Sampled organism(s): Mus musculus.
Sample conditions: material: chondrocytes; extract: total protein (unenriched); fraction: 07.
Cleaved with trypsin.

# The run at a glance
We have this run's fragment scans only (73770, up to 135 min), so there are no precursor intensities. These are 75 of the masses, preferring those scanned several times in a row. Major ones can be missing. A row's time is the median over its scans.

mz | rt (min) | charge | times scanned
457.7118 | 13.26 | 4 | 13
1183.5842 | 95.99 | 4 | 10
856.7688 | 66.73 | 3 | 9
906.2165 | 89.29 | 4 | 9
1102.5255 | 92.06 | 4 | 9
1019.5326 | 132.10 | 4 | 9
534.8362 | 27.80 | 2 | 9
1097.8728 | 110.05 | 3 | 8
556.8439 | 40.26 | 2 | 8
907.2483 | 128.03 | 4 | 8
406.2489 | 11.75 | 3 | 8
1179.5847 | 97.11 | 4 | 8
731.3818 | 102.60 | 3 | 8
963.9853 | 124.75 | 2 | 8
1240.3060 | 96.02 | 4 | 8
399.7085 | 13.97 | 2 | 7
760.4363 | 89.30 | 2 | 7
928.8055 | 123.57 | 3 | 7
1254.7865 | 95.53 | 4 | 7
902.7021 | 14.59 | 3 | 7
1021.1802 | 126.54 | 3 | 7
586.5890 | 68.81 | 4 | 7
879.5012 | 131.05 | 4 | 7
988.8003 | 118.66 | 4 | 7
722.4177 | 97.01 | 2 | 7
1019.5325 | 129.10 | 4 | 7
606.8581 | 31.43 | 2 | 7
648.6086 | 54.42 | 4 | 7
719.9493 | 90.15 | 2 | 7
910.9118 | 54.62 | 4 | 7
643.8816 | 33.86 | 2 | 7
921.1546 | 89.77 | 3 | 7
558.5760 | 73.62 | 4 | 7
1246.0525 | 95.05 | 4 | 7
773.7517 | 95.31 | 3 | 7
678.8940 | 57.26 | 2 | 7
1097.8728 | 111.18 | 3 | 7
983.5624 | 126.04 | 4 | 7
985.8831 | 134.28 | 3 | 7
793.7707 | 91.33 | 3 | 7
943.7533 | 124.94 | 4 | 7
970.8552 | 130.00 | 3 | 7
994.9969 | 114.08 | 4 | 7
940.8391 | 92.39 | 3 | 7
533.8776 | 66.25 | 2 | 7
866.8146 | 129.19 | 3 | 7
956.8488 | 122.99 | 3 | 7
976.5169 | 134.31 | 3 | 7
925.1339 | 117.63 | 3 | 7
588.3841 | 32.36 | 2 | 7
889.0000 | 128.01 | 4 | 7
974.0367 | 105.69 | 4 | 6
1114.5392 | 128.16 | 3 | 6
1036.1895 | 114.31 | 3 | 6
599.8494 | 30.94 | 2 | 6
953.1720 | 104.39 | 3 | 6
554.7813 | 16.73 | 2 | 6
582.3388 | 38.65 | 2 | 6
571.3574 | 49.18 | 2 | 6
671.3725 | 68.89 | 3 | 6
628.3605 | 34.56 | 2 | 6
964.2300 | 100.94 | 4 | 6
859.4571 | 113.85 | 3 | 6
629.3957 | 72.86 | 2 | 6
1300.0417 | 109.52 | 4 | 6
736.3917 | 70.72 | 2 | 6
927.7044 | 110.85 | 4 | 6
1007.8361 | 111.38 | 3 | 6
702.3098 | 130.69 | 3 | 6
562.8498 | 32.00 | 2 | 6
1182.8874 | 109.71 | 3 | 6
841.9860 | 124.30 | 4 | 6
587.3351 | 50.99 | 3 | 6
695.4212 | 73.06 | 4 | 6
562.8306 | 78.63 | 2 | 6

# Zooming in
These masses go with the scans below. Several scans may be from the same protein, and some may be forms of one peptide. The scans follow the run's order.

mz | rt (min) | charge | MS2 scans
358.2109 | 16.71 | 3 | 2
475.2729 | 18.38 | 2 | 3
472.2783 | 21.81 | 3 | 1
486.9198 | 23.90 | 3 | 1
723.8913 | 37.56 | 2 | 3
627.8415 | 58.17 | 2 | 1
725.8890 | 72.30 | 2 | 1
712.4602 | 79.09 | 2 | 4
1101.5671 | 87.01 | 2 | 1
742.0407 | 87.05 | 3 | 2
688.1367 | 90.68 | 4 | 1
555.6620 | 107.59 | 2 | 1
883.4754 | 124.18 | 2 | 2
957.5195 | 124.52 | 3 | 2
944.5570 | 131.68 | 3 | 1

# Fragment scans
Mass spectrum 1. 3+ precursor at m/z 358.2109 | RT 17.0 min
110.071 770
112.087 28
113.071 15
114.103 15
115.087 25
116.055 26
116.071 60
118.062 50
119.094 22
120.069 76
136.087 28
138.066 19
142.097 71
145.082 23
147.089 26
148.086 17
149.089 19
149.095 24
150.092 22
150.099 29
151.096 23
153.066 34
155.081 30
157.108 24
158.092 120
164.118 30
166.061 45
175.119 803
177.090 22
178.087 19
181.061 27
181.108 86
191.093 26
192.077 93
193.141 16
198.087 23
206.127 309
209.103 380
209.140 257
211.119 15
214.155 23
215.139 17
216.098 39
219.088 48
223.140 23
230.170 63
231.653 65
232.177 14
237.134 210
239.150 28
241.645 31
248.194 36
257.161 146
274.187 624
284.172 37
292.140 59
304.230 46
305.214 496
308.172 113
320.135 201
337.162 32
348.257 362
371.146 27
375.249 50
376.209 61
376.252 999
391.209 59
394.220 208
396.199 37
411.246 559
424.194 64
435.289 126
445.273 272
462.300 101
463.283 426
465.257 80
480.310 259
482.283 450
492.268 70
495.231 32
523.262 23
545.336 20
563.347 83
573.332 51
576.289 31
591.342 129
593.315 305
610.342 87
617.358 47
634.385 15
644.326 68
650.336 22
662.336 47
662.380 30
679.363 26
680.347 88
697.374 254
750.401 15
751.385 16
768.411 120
Ion assignments: y1 +R at 175.119, y2 +V at 274.187, y3 +H at 411.246, y3^2 at 206.127, y4 +A at 482.283, y4^2 at 241.645, y5 +Q at 610.342, y6 +S at 697.374, b1 +[TMTpro]-A at 376.252, b2 +S at 463.283, b3 +Q at 591.342, b4 +A at 662.380, y1-18 at 157.108, y1-17 at 158.092, y2-17 at 257.161, y3-17 at 394.220, y4-17 at 465.257, y5-17 at 593.315, y6-18 at 679.363, y6-17 at 680.347, b2-18 at 445.273, b3-18 at 573.332, a1 at 348.257, a2 at 435.289, a3 at 563.347, a4 at 634.385, internal AH-28 at 181.108, internal SQ-18 at 198.087, internal AH at 209.103, internal HV-28 at 209.140, internal SQ at 216.098, internal HV at 237.134, internal AHV at 308.172, internal QAH at 337.162, internal SQAH at 424.194, imm. H at 110.071, imm. R-17 at 112.087, whole tag at 305.214
Suggested sequence: [TMTpro]-ASQAHVR
Confidence: almost certain, 99%
From: PDZ and LIM domain protein 5 (Pdlim5, Q8CI51)

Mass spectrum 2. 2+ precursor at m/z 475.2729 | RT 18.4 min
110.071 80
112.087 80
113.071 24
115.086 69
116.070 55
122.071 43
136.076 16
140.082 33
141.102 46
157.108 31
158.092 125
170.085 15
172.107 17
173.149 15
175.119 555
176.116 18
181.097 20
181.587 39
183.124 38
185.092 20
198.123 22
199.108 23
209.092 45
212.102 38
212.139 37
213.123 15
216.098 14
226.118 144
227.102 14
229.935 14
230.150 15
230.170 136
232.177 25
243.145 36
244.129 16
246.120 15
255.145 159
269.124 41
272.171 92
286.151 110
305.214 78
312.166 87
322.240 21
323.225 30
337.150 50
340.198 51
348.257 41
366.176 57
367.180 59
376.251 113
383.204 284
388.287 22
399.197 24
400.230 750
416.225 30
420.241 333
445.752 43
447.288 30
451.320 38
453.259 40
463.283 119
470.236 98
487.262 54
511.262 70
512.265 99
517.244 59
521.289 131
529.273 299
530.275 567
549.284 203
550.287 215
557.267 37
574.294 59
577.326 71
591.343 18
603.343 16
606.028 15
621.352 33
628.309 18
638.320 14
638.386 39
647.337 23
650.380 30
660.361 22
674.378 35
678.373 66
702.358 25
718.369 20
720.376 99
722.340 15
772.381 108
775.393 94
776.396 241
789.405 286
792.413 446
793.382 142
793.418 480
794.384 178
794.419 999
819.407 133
Ion assignments: y1 +R at 175.119, y2 +P at 272.171, y4 +SG at 416.225, y6 +AS at 574.294, b1 +[TMTpro]-A at 376.251, b2 +A at 447.288, b4 +SS at 621.352, b5 +G at 678.373, y1-18 at 157.108, y1-17 at 158.092, y2-17 at 255.145, y3-17 at 312.166, y4-17 at 399.197, y6-17 at 557.267, b4-18 at 603.343, b5-18 at 660.361, a1 at 348.257, a5 at 650.380, imm. R-17 at 112.087, whole tag at 305.214
Suggested sequence: [TMTpro]-AASSGPR
Confidence: highly likely, 90%
From: Chromodomain-helicase-DNA-binding protein 1 (Chd1, P40201)

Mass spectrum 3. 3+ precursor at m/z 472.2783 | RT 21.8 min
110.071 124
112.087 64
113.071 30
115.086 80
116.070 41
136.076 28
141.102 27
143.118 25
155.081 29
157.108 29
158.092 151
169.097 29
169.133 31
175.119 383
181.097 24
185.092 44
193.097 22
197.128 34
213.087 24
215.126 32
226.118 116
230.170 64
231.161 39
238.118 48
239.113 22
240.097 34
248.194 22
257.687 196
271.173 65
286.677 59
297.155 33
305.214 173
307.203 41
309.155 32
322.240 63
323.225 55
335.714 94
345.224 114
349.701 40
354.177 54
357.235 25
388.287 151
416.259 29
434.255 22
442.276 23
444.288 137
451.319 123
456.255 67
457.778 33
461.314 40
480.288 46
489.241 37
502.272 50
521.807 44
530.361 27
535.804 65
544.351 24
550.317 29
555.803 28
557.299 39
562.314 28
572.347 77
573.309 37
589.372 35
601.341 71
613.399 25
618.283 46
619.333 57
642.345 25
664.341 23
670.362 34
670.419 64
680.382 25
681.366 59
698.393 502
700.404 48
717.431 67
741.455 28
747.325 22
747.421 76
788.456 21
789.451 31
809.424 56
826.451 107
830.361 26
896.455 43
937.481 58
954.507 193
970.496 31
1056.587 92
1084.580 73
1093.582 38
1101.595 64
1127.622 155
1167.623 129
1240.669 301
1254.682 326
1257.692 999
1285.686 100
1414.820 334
Ion assignments: y1 +R at 175.119, y3 +GL at 345.224, y5 +QQ at 601.341, y6 +P at 698.393, y6^2 at 349.701, y7 +Q at 826.451, y8 +Q at 954.507, b1 +[TMTpro]-R at 461.314, b1^2 at 231.161, b2 +Q at 589.372, b3 +Q at 717.431, b6^2 +PQQ at 535.804, b7 +G at 1127.622, y1-18 at 157.108, y1-17 at 158.092, y2-17 at 271.173, y4-17 at 456.255, y6-17 at 681.366, y7-17 at 809.424, y8-17 at 937.481, b2-17 at 572.347, b2-17^2 at 286.677, b3-17 at 700.404, b7-17^2 at 555.803, precursor at 1414.820, internal QQP at 354.177, imm. R-17 at 112.087, whole tag at 305.214
Suggested sequence: [TMTpro]-RQQPQQGLR
Confidence: almost certain, 99%
From: Atlastin-2 (Atl2, Q6PA06)

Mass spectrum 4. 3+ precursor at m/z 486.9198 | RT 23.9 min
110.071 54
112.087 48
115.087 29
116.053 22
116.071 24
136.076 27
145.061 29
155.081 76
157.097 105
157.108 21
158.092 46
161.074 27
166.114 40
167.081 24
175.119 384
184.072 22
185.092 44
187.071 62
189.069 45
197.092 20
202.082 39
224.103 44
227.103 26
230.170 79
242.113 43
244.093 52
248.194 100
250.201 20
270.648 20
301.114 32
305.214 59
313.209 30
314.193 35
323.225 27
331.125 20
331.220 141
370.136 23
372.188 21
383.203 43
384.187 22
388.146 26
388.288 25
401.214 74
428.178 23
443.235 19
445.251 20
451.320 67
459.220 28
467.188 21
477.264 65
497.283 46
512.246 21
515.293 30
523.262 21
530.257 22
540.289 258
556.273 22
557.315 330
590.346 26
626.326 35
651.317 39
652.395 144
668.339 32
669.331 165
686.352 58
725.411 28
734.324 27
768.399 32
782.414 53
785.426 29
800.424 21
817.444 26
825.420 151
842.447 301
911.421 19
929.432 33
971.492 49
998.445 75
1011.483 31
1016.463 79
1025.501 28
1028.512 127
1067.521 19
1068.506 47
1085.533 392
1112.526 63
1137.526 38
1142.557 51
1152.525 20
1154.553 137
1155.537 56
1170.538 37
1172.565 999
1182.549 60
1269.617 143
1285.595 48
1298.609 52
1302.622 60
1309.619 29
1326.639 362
Ion assignments: y1 +R at 175.119, y4 +QAA at 445.251, y6 +C[Carbamidomethyl]E at 734.324, b4^2 at 443.235, b6 +EQ at 1142.557, y1-18 at 157.108, y1-17 at 158.092, imm. R-17 at 112.087, imm. Y at 136.076, whole tag at 305.214
Suggested sequence: [TMTpro]-RYTC[Carbamidomethyl]EQAAR
Confidence: highly likely, 90%
From: Calcium/calmodulin-dependent protein kinase type 1D (Camk1d, Q8BW96)

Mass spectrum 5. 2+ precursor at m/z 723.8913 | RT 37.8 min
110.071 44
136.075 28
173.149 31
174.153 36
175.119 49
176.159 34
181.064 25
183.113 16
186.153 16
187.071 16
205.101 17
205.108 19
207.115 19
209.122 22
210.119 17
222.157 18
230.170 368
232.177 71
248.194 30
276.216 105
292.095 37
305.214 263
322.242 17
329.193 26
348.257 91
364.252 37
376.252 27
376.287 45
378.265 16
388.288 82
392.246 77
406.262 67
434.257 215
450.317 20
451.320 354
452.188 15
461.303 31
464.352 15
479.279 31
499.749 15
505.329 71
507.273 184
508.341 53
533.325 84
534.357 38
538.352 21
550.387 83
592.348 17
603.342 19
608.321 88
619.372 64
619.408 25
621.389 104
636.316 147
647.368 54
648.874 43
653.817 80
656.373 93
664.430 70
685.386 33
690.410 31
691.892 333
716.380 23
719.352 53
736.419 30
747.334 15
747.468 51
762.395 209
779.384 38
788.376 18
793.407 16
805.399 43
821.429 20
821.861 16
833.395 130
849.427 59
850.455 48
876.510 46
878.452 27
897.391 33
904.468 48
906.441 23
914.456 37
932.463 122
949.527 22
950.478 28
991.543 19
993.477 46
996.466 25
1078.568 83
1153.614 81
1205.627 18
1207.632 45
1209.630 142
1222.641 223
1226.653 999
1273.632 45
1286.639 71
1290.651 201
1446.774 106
Ion assignments: y1 +K[TMTpro] at 451.320, y3 +SM[Oxidation] at 685.386, y5 +ND at 914.456, b1 +[TMTpro]-E at 434.257, b2 +V at 533.325, b3 +N at 647.368, b4 +D at 762.395, b5 +S at 849.427, b6 +M[Oxidation] at 996.466, y2-64 at 534.357, y3-64 at 621.389, y4-64 at 736.419, y5-64 at 850.455, y6-64 at 949.527, b6-64 at 932.463, a1 at 406.262, a2 at 505.329, a3 at 619.372, a5 at 821.429, precursor-64^2 at 691.892, precursor at 1446.774, whole tag at 305.214
Suggested sequence: [TMTpro]-EVNDSM[Oxidation]K[TMTpro]
Confidence: highly likely, 95%
From: Exportin-7 (Xpo7, Q9EPK7)

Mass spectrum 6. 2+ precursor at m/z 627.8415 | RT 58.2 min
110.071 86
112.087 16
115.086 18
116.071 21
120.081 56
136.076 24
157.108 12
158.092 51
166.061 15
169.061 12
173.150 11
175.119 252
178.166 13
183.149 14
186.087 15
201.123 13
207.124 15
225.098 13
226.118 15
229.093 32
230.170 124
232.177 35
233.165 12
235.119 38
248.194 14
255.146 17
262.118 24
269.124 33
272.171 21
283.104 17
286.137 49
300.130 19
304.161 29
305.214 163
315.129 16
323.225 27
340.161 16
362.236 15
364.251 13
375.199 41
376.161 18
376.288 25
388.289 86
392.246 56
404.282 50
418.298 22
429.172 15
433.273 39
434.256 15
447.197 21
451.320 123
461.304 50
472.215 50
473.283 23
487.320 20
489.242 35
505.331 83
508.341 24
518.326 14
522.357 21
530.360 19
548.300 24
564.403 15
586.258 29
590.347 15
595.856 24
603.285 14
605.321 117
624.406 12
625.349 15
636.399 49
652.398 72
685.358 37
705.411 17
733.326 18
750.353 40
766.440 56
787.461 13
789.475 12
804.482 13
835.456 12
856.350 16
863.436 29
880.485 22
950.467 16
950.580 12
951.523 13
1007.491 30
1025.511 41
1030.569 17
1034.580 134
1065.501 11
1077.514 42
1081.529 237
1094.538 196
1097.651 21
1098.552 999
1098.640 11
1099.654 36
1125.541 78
Ion assignments: y1 +R at 175.119, y2 +E at 304.161, y3 +A at 375.199, y4 +N at 489.242, y5 +N at 603.285, y6 +F at 750.353, y7 +L at 863.436, b1 +[TMTpro]-S at 392.246, b2 +L at 505.331, b3 +F at 652.398, b4 +N at 766.440, b5 +N at 880.485, b6 +A at 951.523, y1-18 at 157.108, y1-17 at 158.092, y4-17 at 472.215, y5-17 at 586.258, y6-17 at 733.326, b2-18 at 487.320, a1 at 364.251, a3 at 624.406, internal NNA at 300.130, internal NAE at 315.129, internal FNN at 376.161, internal NNAE at 429.172, internal FNNA at 447.197, imm. R-17 at 112.087, imm. F at 120.081, whole tag at 305.214
Suggested sequence: [TMTpro]-SLFNNAER
Confidence: almost certain, 99%
From: Exportin-7 (Xpo7, Q9EPK7)

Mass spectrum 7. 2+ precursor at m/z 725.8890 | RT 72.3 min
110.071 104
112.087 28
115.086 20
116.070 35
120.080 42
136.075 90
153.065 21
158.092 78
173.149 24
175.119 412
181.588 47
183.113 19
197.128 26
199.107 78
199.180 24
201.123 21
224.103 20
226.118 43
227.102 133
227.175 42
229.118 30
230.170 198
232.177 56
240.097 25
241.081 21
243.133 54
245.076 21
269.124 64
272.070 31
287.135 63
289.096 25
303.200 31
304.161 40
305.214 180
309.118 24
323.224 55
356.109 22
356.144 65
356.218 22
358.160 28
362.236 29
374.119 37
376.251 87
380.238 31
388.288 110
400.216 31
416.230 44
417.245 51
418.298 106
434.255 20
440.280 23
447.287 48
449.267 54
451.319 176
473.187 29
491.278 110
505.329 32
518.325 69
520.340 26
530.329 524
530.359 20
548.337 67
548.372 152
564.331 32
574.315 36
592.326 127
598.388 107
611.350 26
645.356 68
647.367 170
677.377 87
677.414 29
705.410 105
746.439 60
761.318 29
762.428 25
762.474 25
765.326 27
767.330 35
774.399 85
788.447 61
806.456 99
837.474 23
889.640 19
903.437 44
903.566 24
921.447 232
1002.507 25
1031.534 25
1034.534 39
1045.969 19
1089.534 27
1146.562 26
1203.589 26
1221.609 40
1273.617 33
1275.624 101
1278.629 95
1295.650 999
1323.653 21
Ion assignments: y1 +R at 175.119, y2 +E at 304.161, y3 +L at 417.245, y4 +I at 530.329, y5 +D at 645.356, y6 +E at 774.399, y7 +E at 903.437, y8 +V at 1002.507, y9 +S at 1089.534, b1 +[TMTpro]-G at 362.236, b2 +S at 449.267, b3 +V at 548.337, b4 +E at 677.377, b6 +ED at 921.447, b7 +I at 1034.534, y1-17 at 158.092, y2-17 at 287.135, y3-17 at 400.216, a3 at 520.340, internal EED-18 at 356.109, internal ILE at 356.218, internal VEE at 358.160, internal EED at 374.119, internal VEED at 473.187, imm. R-17 at 112.087, whole tag at 305.214
Suggested sequence: [TMTpro]-GSVEEDILER
Confidence: almost certain, 99%
From: Chromodomain-helicase-DNA-binding protein 1 (Chd1, P40201)

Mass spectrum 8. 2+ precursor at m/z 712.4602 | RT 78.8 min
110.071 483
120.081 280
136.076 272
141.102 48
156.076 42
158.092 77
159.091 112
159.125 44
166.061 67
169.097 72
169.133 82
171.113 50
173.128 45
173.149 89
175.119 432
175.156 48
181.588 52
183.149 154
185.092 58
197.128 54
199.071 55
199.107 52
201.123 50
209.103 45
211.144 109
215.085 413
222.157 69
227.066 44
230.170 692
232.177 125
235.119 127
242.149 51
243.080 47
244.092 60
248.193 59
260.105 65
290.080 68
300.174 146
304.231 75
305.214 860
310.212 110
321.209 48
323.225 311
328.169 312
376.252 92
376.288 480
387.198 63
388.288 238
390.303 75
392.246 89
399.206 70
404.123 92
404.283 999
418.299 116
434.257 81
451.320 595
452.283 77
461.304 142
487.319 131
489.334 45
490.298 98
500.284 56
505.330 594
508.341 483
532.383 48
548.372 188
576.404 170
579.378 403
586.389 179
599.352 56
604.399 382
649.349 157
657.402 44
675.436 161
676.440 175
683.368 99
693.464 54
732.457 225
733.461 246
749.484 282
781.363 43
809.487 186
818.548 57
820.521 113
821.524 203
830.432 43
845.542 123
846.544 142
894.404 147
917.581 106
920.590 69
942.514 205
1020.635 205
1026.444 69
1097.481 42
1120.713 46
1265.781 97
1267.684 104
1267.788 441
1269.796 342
Ion assignments: y1 +K[TMTpro] at 451.320, y2 +G at 508.341, y3 +A at 579.378, y5 +GL at 749.484, y6 +A at 820.521, y8 +TV at 1020.635, b1 +[TMTpro]-V at 404.283, b2 +T at 505.330, b3 +V at 604.399, b4 +A at 675.436, b5 +G at 732.457, b6 +L at 845.542, b2-18 at 487.319, b3-18 at 586.389, a1 at 376.288, a3 at 576.404, internal AGL at 242.149, whole tag at 305.214
Suggested sequence: [TMTpro]-VTVAGLAGK[TMTpro]
Confidence: almost certain, 99%
From: Parkinson disease protein 7 homolog (Park7, Q99LX0)

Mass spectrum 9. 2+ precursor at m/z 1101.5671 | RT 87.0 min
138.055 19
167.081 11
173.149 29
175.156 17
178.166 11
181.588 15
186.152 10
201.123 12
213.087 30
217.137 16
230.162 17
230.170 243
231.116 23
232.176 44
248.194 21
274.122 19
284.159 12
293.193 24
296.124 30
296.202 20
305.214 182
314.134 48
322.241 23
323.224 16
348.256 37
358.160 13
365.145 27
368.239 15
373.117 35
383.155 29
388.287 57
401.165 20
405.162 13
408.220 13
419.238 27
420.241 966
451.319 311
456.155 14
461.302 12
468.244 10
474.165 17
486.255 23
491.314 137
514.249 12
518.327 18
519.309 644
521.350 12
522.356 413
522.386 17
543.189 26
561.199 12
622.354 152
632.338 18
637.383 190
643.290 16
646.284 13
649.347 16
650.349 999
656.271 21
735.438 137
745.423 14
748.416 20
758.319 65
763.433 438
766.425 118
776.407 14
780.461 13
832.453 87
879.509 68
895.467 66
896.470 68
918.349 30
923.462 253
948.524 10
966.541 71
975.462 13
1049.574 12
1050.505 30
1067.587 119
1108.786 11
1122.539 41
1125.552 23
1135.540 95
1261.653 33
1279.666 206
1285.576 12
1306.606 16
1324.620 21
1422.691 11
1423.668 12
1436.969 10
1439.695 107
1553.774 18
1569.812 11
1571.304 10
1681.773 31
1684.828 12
Ion assignments: y1 +K[TMTpro] at 451.319, y2 +A at 522.356, y3 +D at 637.383, y4 +E at 766.425, y5 +L at 879.509, y6 +S at 966.541, y7 +T at 1067.587, y9 +PD at 1279.666, y10 +C[Carbamidomethyl] at 1439.695, b1 +[TMTpro]-D at 420.241, b2 +V at 519.309, b3 +M at 650.349, b4 +I at 763.433, b5 +C[Carbamidomethyl] at 923.462, b7 +PD at 1135.540, y4-18 at 748.416, y6-18 at 948.524, y7-18 at 1049.574, y9-18 at 1261.653, b3-18 at 632.338, b4-18 at 745.423, a2 at 491.314, a3 at 622.354, a4 at 735.438, a5 at 895.467, internal SL at 201.123, internal PD at 213.087, internal VM at 231.116, internal IC[Carbamidomethyl] at 274.122, internal PDT-18 at 296.124, internal PDT at 314.134, internal LED at 358.160, internal C[Carbamidomethyl]PD at 373.117, internal PDTS at 401.165, internal MIC[Carbamidomethyl] at 405.162, internal C[Carbamidomethyl]PDT at 474.165, internal PDTSL at 514.249, internal PDTSLE at 643.290, whole tag at 305.214, a5 iso1 at 896.470
Suggested sequence: [TMTpro]-DVMIC[Carbamidomethyl]PDTSLEDAK[TMTpro]
Confidence: almost certain, 99%
From: Parkinson disease protein 7 homolog (Park7, Q99LX0)

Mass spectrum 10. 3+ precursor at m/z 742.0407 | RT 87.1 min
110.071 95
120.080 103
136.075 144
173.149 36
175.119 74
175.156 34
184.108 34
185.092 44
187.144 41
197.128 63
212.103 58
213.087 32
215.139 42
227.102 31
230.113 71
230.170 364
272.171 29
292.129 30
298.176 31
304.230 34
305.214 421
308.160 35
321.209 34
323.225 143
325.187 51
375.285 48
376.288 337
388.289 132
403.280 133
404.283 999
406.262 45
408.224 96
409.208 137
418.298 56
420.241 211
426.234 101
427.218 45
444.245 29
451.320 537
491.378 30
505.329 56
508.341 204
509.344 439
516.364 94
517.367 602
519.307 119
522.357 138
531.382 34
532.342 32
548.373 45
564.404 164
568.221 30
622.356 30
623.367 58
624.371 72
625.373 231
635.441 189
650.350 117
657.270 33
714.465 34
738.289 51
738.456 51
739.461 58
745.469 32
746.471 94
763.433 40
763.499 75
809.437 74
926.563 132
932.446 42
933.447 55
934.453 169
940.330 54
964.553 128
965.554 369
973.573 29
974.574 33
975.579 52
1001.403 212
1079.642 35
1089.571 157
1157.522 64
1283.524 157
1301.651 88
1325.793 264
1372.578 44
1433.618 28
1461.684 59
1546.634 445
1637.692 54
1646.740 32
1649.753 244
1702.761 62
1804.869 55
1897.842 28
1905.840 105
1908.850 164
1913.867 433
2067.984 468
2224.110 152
Ion assignments: y1 +K[TMTpro] at 451.320, y2 +A at 522.357, y9 at 1301.651, y10 +C[Carbamidomethyl] at 1461.684, y13 +VMI at 1804.869, b1 +[TMTpro]-D at 420.241, b2 +V at 519.307, b3 +M at 650.350, b4 +I at 763.433, b7 +C[Carbamidomethyl]PD[Cation:Na] at 1157.522, b12 at 1702.761, y2-17 at 505.329, a3 at 622.356, precursor at 2224.110, whole tag at 305.214
Suggested sequence: [TMTpro]-DVMIC[Carbamidomethyl]PDTSLEDAK[TMTpro] with a sodium ion in place of a proton (+21.982 Da); the site is not settled
Confidence: about even, 40%
From: Parkinson disease protein 7 homolog (Park7, Q99LX0), if the peptide is right

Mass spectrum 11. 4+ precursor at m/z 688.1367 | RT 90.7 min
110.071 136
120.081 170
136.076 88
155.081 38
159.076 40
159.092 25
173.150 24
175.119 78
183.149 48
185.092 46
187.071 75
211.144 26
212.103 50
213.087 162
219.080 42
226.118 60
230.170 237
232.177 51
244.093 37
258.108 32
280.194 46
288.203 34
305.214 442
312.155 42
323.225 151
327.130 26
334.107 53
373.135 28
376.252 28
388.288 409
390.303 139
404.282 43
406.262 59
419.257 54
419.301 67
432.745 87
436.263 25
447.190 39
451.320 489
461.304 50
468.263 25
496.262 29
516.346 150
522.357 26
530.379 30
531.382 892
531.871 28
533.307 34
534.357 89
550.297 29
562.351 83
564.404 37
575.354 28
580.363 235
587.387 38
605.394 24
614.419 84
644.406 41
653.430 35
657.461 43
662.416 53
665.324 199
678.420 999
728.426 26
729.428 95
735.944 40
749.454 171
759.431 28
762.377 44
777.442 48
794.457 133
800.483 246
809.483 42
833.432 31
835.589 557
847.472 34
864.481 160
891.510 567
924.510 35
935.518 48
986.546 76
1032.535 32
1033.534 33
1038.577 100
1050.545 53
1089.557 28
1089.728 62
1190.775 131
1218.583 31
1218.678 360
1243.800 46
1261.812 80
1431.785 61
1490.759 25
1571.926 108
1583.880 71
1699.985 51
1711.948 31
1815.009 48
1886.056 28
Ion assignments: y1 +K[TMTpro] at 451.320, y2 +E at 580.363, y4 +DV at 794.457, y5 +P at 891.510, y6 +F at 1038.577, y7^2 +K[TMTpro] at 735.944, y8 +T at 1571.926, y10 +GA at 1699.985, y11 +D at 1815.009, y12 +A at 1886.056, b2 +[TMTpro]-IL at 531.382, b3 +M[Oxidation] at 678.420, b4 +A at 749.454, b5 +D at 864.481, b6 +A at 935.518, b7 +D at 1050.545, b11 at 1711.948, y2-18 at 562.351, b3-64 at 614.419, b5-64 at 800.483, b7-64 at 986.546, b7-18 at 1032.535, b8-18 at 1089.557, b11-18^2 at 847.472, a1 at 390.303, internal AD-28 at 159.076, internal PD-28 at 185.092, internal AD at 187.071, internal PD at 213.087, internal M[Oxidation]A at 219.080, internal ADG at 244.093, internal ADA at 258.108, internal PDV at 312.155, internal M[Oxidation]AD at 334.107, internal ADAD at 373.135, internal LM[Oxidation]AD at 447.190, internal TK[TMTpro]-18 at 516.346, internal TK[TMTpro] at 534.357, internal ATK[TMTpro]-18 at 587.387, internal ATK[TMTpro] at 605.394, internal GATK[TMTpro] at 662.416, imm. F at 120.081, whole tag at 305.214, b7-18 iso1 at 1033.534
Suggested sequence: [TMTpro]-ILM[Oxidation]ADADGATK[TMTpro]FPDVEK[TMTpro]
Confidence: almost certain, 99%
From: Dolichyl-phosphate beta-glucosyltransferase (Alg5, Q9DB25)

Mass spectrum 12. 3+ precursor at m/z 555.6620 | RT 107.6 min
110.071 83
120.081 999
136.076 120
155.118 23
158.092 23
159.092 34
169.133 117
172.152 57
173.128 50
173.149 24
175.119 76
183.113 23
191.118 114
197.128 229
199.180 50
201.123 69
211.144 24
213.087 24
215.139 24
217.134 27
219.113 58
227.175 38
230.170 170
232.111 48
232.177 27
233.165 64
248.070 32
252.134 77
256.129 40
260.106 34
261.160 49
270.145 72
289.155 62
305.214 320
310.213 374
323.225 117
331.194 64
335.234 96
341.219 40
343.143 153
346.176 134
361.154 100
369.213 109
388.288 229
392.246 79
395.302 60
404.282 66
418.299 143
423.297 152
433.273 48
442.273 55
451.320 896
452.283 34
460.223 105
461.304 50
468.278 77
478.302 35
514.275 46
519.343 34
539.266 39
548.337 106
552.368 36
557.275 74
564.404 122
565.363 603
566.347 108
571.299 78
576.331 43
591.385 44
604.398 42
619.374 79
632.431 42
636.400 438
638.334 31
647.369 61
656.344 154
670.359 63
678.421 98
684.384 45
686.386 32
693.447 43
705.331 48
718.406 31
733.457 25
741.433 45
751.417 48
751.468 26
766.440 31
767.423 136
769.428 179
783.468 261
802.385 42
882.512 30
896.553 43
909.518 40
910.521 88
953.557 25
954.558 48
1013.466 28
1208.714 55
Ion assignments: y1 +K[TMTpro] at 451.320, y2 +N at 565.363, y3 +A at 636.400, y4 +F at 783.468, y5 +I at 896.553, b2 +LS at 201.123, b3 +C[Carbamidomethyl] at 361.154, b4 +V at 460.223, b5 +P at 557.275, b6 +V at 656.344, b7 +L at 769.428, b8 +I at 882.512, y2-17 at 548.337, y3-17 at 619.374, y4-17 at 766.440, b2-18 at 183.113, b3-18 at 343.143, b5-18 at 539.266, b6-18 at 638.334, b7-18 at 751.417, a2 at 173.128, a7 at 741.433, internal VP-28 at 169.133, internal FA-28 at 191.118, internal VP at 197.128, internal LI-28 at 199.180, internal FA at 219.113, internal LI at 227.175, internal C[Carbamidomethyl]V-28 at 232.111, internal IF-28 at 233.165, internal SC[Carbamidomethyl] at 248.070, internal C[Carbamidomethyl]V at 260.106, internal IF at 261.160, internal PVL at 310.213, internal PVLI at 423.297, imm. F at 120.081, whole tag at 305.214
Suggested sequence: LSC[Carbamidomethyl]VPVLIFANK[TMTpro]
Confidence: almost certain, 99%
From: ADP-ribosylation factor-like protein 3 (Arl3, Q9WUL7)

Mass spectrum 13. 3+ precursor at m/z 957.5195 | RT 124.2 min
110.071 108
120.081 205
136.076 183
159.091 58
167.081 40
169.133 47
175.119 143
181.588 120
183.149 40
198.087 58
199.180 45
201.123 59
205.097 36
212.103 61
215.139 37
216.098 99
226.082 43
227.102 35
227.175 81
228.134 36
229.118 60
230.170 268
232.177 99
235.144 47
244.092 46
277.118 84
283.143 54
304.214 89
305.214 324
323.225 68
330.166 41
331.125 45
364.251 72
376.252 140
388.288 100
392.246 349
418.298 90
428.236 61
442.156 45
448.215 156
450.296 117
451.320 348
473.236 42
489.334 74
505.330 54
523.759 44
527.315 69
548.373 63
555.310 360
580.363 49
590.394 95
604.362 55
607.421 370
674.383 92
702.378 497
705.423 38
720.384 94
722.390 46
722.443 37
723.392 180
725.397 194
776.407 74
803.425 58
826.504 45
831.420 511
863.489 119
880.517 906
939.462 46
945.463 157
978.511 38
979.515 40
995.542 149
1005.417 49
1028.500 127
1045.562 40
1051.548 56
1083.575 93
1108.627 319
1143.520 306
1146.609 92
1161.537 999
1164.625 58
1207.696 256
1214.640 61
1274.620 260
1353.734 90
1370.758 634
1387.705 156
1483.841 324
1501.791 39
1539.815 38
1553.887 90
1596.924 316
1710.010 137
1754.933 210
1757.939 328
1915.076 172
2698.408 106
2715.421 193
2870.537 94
Ion assignments: y1 +K[TMTpro] at 451.320, y2 +R at 607.421, y2^2 at 304.214, y3 +D at 722.443, y5 +SA at 880.517, y6 +D at 995.542, y7 +I at 1108.627, y8 +V at 1207.696, y9 +Y at 1370.758, y10 +I at 1483.841, y11 +L at 1596.924, y12 +I at 1710.010, b1 +[TMTpro]-S at 392.246, b2 +Y at 555.310, b3 +F at 702.378, b4 +E at 831.420, b5 +N at 945.463, b7 +TD at 1161.537, b8 +I at 1274.620, b9 +L at 1387.705, y2-17 at 590.394, y3-17 at 705.423, y5-17 at 863.489, y6-17 at 978.511, y9-17 at 1353.734, b6-18 at 1028.500, b7-18 at 1143.520, a1 at 364.251, a2 at 527.315, a3 at 674.383, a4 at 803.425, precursor at 2870.537, internal NT-18 at 198.087, internal IL-28 at 199.180, internal DI-28 at 201.123, internal NT at 216.098, internal EN-18 at 226.082, internal IL at 227.175, internal DI at 229.118, internal EN at 244.092, internal FE at 277.118, internal TDI at 330.166, internal NTD at 331.125, imm. F at 120.081, imm. Y at 136.076, whole tag at 305.214, y6-17 iso1 at 979.515
Suggested sequence: [TMTpro]-SYFENTDILIYVIDSADRK[TMTpro]
Confidence: almost certain, 99%
From: ADP-ribosylation factor-like protein 3 (Arl3, Q9WUL7)

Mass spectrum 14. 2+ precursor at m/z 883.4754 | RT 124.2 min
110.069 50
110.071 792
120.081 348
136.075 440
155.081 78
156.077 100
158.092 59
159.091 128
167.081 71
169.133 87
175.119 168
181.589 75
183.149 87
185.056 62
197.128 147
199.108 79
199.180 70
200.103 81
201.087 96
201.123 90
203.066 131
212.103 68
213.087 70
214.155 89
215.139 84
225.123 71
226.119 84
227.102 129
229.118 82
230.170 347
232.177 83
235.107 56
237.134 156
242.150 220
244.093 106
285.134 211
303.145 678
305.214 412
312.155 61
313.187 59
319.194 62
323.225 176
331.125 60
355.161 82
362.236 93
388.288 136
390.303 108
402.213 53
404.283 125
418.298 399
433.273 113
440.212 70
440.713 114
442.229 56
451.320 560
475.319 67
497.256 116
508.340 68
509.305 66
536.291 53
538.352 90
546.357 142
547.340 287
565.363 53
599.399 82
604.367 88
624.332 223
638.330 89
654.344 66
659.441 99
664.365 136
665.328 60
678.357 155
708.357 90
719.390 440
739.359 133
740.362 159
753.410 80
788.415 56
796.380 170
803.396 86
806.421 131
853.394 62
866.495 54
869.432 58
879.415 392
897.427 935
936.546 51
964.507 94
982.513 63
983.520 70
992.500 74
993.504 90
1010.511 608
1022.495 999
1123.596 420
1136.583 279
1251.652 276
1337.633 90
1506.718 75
Ion assignments: y2 +HF at 303.145, y3 +V at 402.213, b1 +[TMTpro]-G at 362.236, b2 +F at 509.305, b3 +D at 624.332, b4 +D at 739.359, b5 +G at 796.380, b6 +T at 897.427, b7 +L at 1010.511, b8 +L at 1123.596, b9 +Q at 1251.652, y2-18 at 285.134, b6-18 at 879.415, b7-18 at 992.500, a6 at 869.432, a7 at 982.513, imm. H at 110.071, imm. F at 120.081, whole tag at 305.214, a7 iso1 at 983.520, b7-18 iso1 at 993.504
Suggested sequence: [TMTpro]-GFDDGTLLQIVHF
Confidence: almost certain, 99%
From: Large ribosomal subunit protein mL65 (Mrps30, Q9D0G0)

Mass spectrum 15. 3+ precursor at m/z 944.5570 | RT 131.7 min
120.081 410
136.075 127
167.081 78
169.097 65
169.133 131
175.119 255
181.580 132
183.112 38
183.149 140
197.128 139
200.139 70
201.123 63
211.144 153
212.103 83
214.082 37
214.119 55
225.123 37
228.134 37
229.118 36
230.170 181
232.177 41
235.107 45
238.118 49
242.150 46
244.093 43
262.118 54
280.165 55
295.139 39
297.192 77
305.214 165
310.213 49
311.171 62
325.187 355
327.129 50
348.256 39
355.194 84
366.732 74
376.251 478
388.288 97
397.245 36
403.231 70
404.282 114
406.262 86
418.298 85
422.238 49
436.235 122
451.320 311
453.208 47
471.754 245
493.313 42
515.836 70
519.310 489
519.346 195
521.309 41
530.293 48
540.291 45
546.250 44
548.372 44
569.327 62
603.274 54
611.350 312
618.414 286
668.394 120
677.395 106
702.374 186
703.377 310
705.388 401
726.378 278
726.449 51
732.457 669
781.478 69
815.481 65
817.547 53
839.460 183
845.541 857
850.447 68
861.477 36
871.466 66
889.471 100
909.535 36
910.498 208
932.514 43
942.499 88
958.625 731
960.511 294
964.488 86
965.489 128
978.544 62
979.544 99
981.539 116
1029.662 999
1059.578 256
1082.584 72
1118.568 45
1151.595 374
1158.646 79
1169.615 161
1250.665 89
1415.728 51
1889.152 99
Ion assignments: y1 +K[TMTpro] at 451.320, y2 +C[Carbamidomethyl] at 611.350, y3 +D at 726.378, y4 +L at 839.460, y5 +A at 910.498, y6 +A at 981.539, y7 +T at 1082.584, y8 +S at 1169.615, b1 +[TMTpro]-T at 406.262, b2 +L at 519.346, b3 +V at 618.414, b4 +N at 732.457, b5 +L at 845.541, b6 +L at 958.625, b7 +A at 1029.662, y8-18 at 1151.595, a5 at 817.547, internal PVL at 310.213, internal NPV at 311.171, internal PLN at 325.187, internal PVLS at 397.245, internal PLNP at 422.238, internal PLNPV at 521.309, internal PVLSTA at 569.327, whole tag at 305.214
Suggested sequence: [TMTpro]-TLVNLLAPLNPVLSTAALDC[Carbamidomethyl]K[TMTpro]
Confidence: almost certain, 99%
From: Large ribosomal subunit protein mL65 (Mrps30, Q9D0G0)

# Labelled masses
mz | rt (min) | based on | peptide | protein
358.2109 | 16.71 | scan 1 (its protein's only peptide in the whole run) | [TMTpro]-ASQAHVR | Pdlim5 (rests on one peptide)
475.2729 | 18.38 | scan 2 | [TMTpro]-AASSGPR | Chd1
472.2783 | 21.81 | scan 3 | [TMTpro]-RQQPQQGLR | Atl2
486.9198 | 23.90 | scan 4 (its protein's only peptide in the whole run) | [TMTpro]-RYTC[Carbamidomethyl]EQAAR | Camk1d (rests on one peptide)
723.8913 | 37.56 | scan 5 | [TMTpro]-EVNDSM[Oxidation]K[TMTpro] | Xpo7
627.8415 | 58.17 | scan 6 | [TMTpro]-SLFNNAER | Xpo7
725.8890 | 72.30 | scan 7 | [TMTpro]-GSVEEDILER | Chd1
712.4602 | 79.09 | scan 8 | [TMTpro]-VTVAGLAGK[TMTpro] | Park7
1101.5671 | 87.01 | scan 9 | [TMTpro]-DVMIC[Carbamidomethyl]PDTSLEDAK[TMTpro] | Park7
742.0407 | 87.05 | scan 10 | [TMTpro]-DVMIC[Carbamidomethyl]PDTSLEDAK[TMTpro] + a sodium ion in place of a proton (+21.982 Da) (site open) (only a guess) | Park7, if the peptide is right
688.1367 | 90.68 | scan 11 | [TMTpro]-ILM[Oxidation]ADADGATK[TMTpro]FPDVEK[TMTpro] | Alg5
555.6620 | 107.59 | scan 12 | LSC[Carbamidomethyl]VPVLIFANK[TMTpro] | Arl3
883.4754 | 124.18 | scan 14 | [TMTpro]-GFDDGTLLQIVHF | Mrps30
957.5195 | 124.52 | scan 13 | [TMTpro]-SYFENTDILIYVIDSADRK[TMTpro] | Arl3
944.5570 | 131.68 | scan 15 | [TMTpro]-TLVNLLAPLNPVLSTAALDC[Carbamidomethyl]K[TMTpro] | Mrps30

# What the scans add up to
- Scans 2 and 7: 2 peptides of Chromodomain-helicase-DNA-binding protein 1 (Chd1, P40201). These scans cover residues 914-923 and 1671-1677 of its 1711 residues.
- Scans 5 and 6: 2 peptides of Exportin-7 (Xpo7, Q9EPK7). These scans cover residues 293-300 and 1068-1074 of its 1087 residues.
- Scans 8 and 9: 2 peptides of Parkinson disease protein 7 homolog (Park7, Q99LX0). These scans cover residues 33-41 and 49-62 of its 189 residues. Scan 10 may belong here too.
- Scans 12 and 13: 2 peptides of ADP-ribosylation factor-like protein 3 (Arl3, Q9WUL7). These scans cover residues 80-98 and 116-127 of its 182 residues.
- Scans 14 and 15: 2 peptides of Large ribosomal subunit protein mL65 (Mrps30, Q9D0G0). These scans cover residues 177-197 and 406-418 of its 442 residues.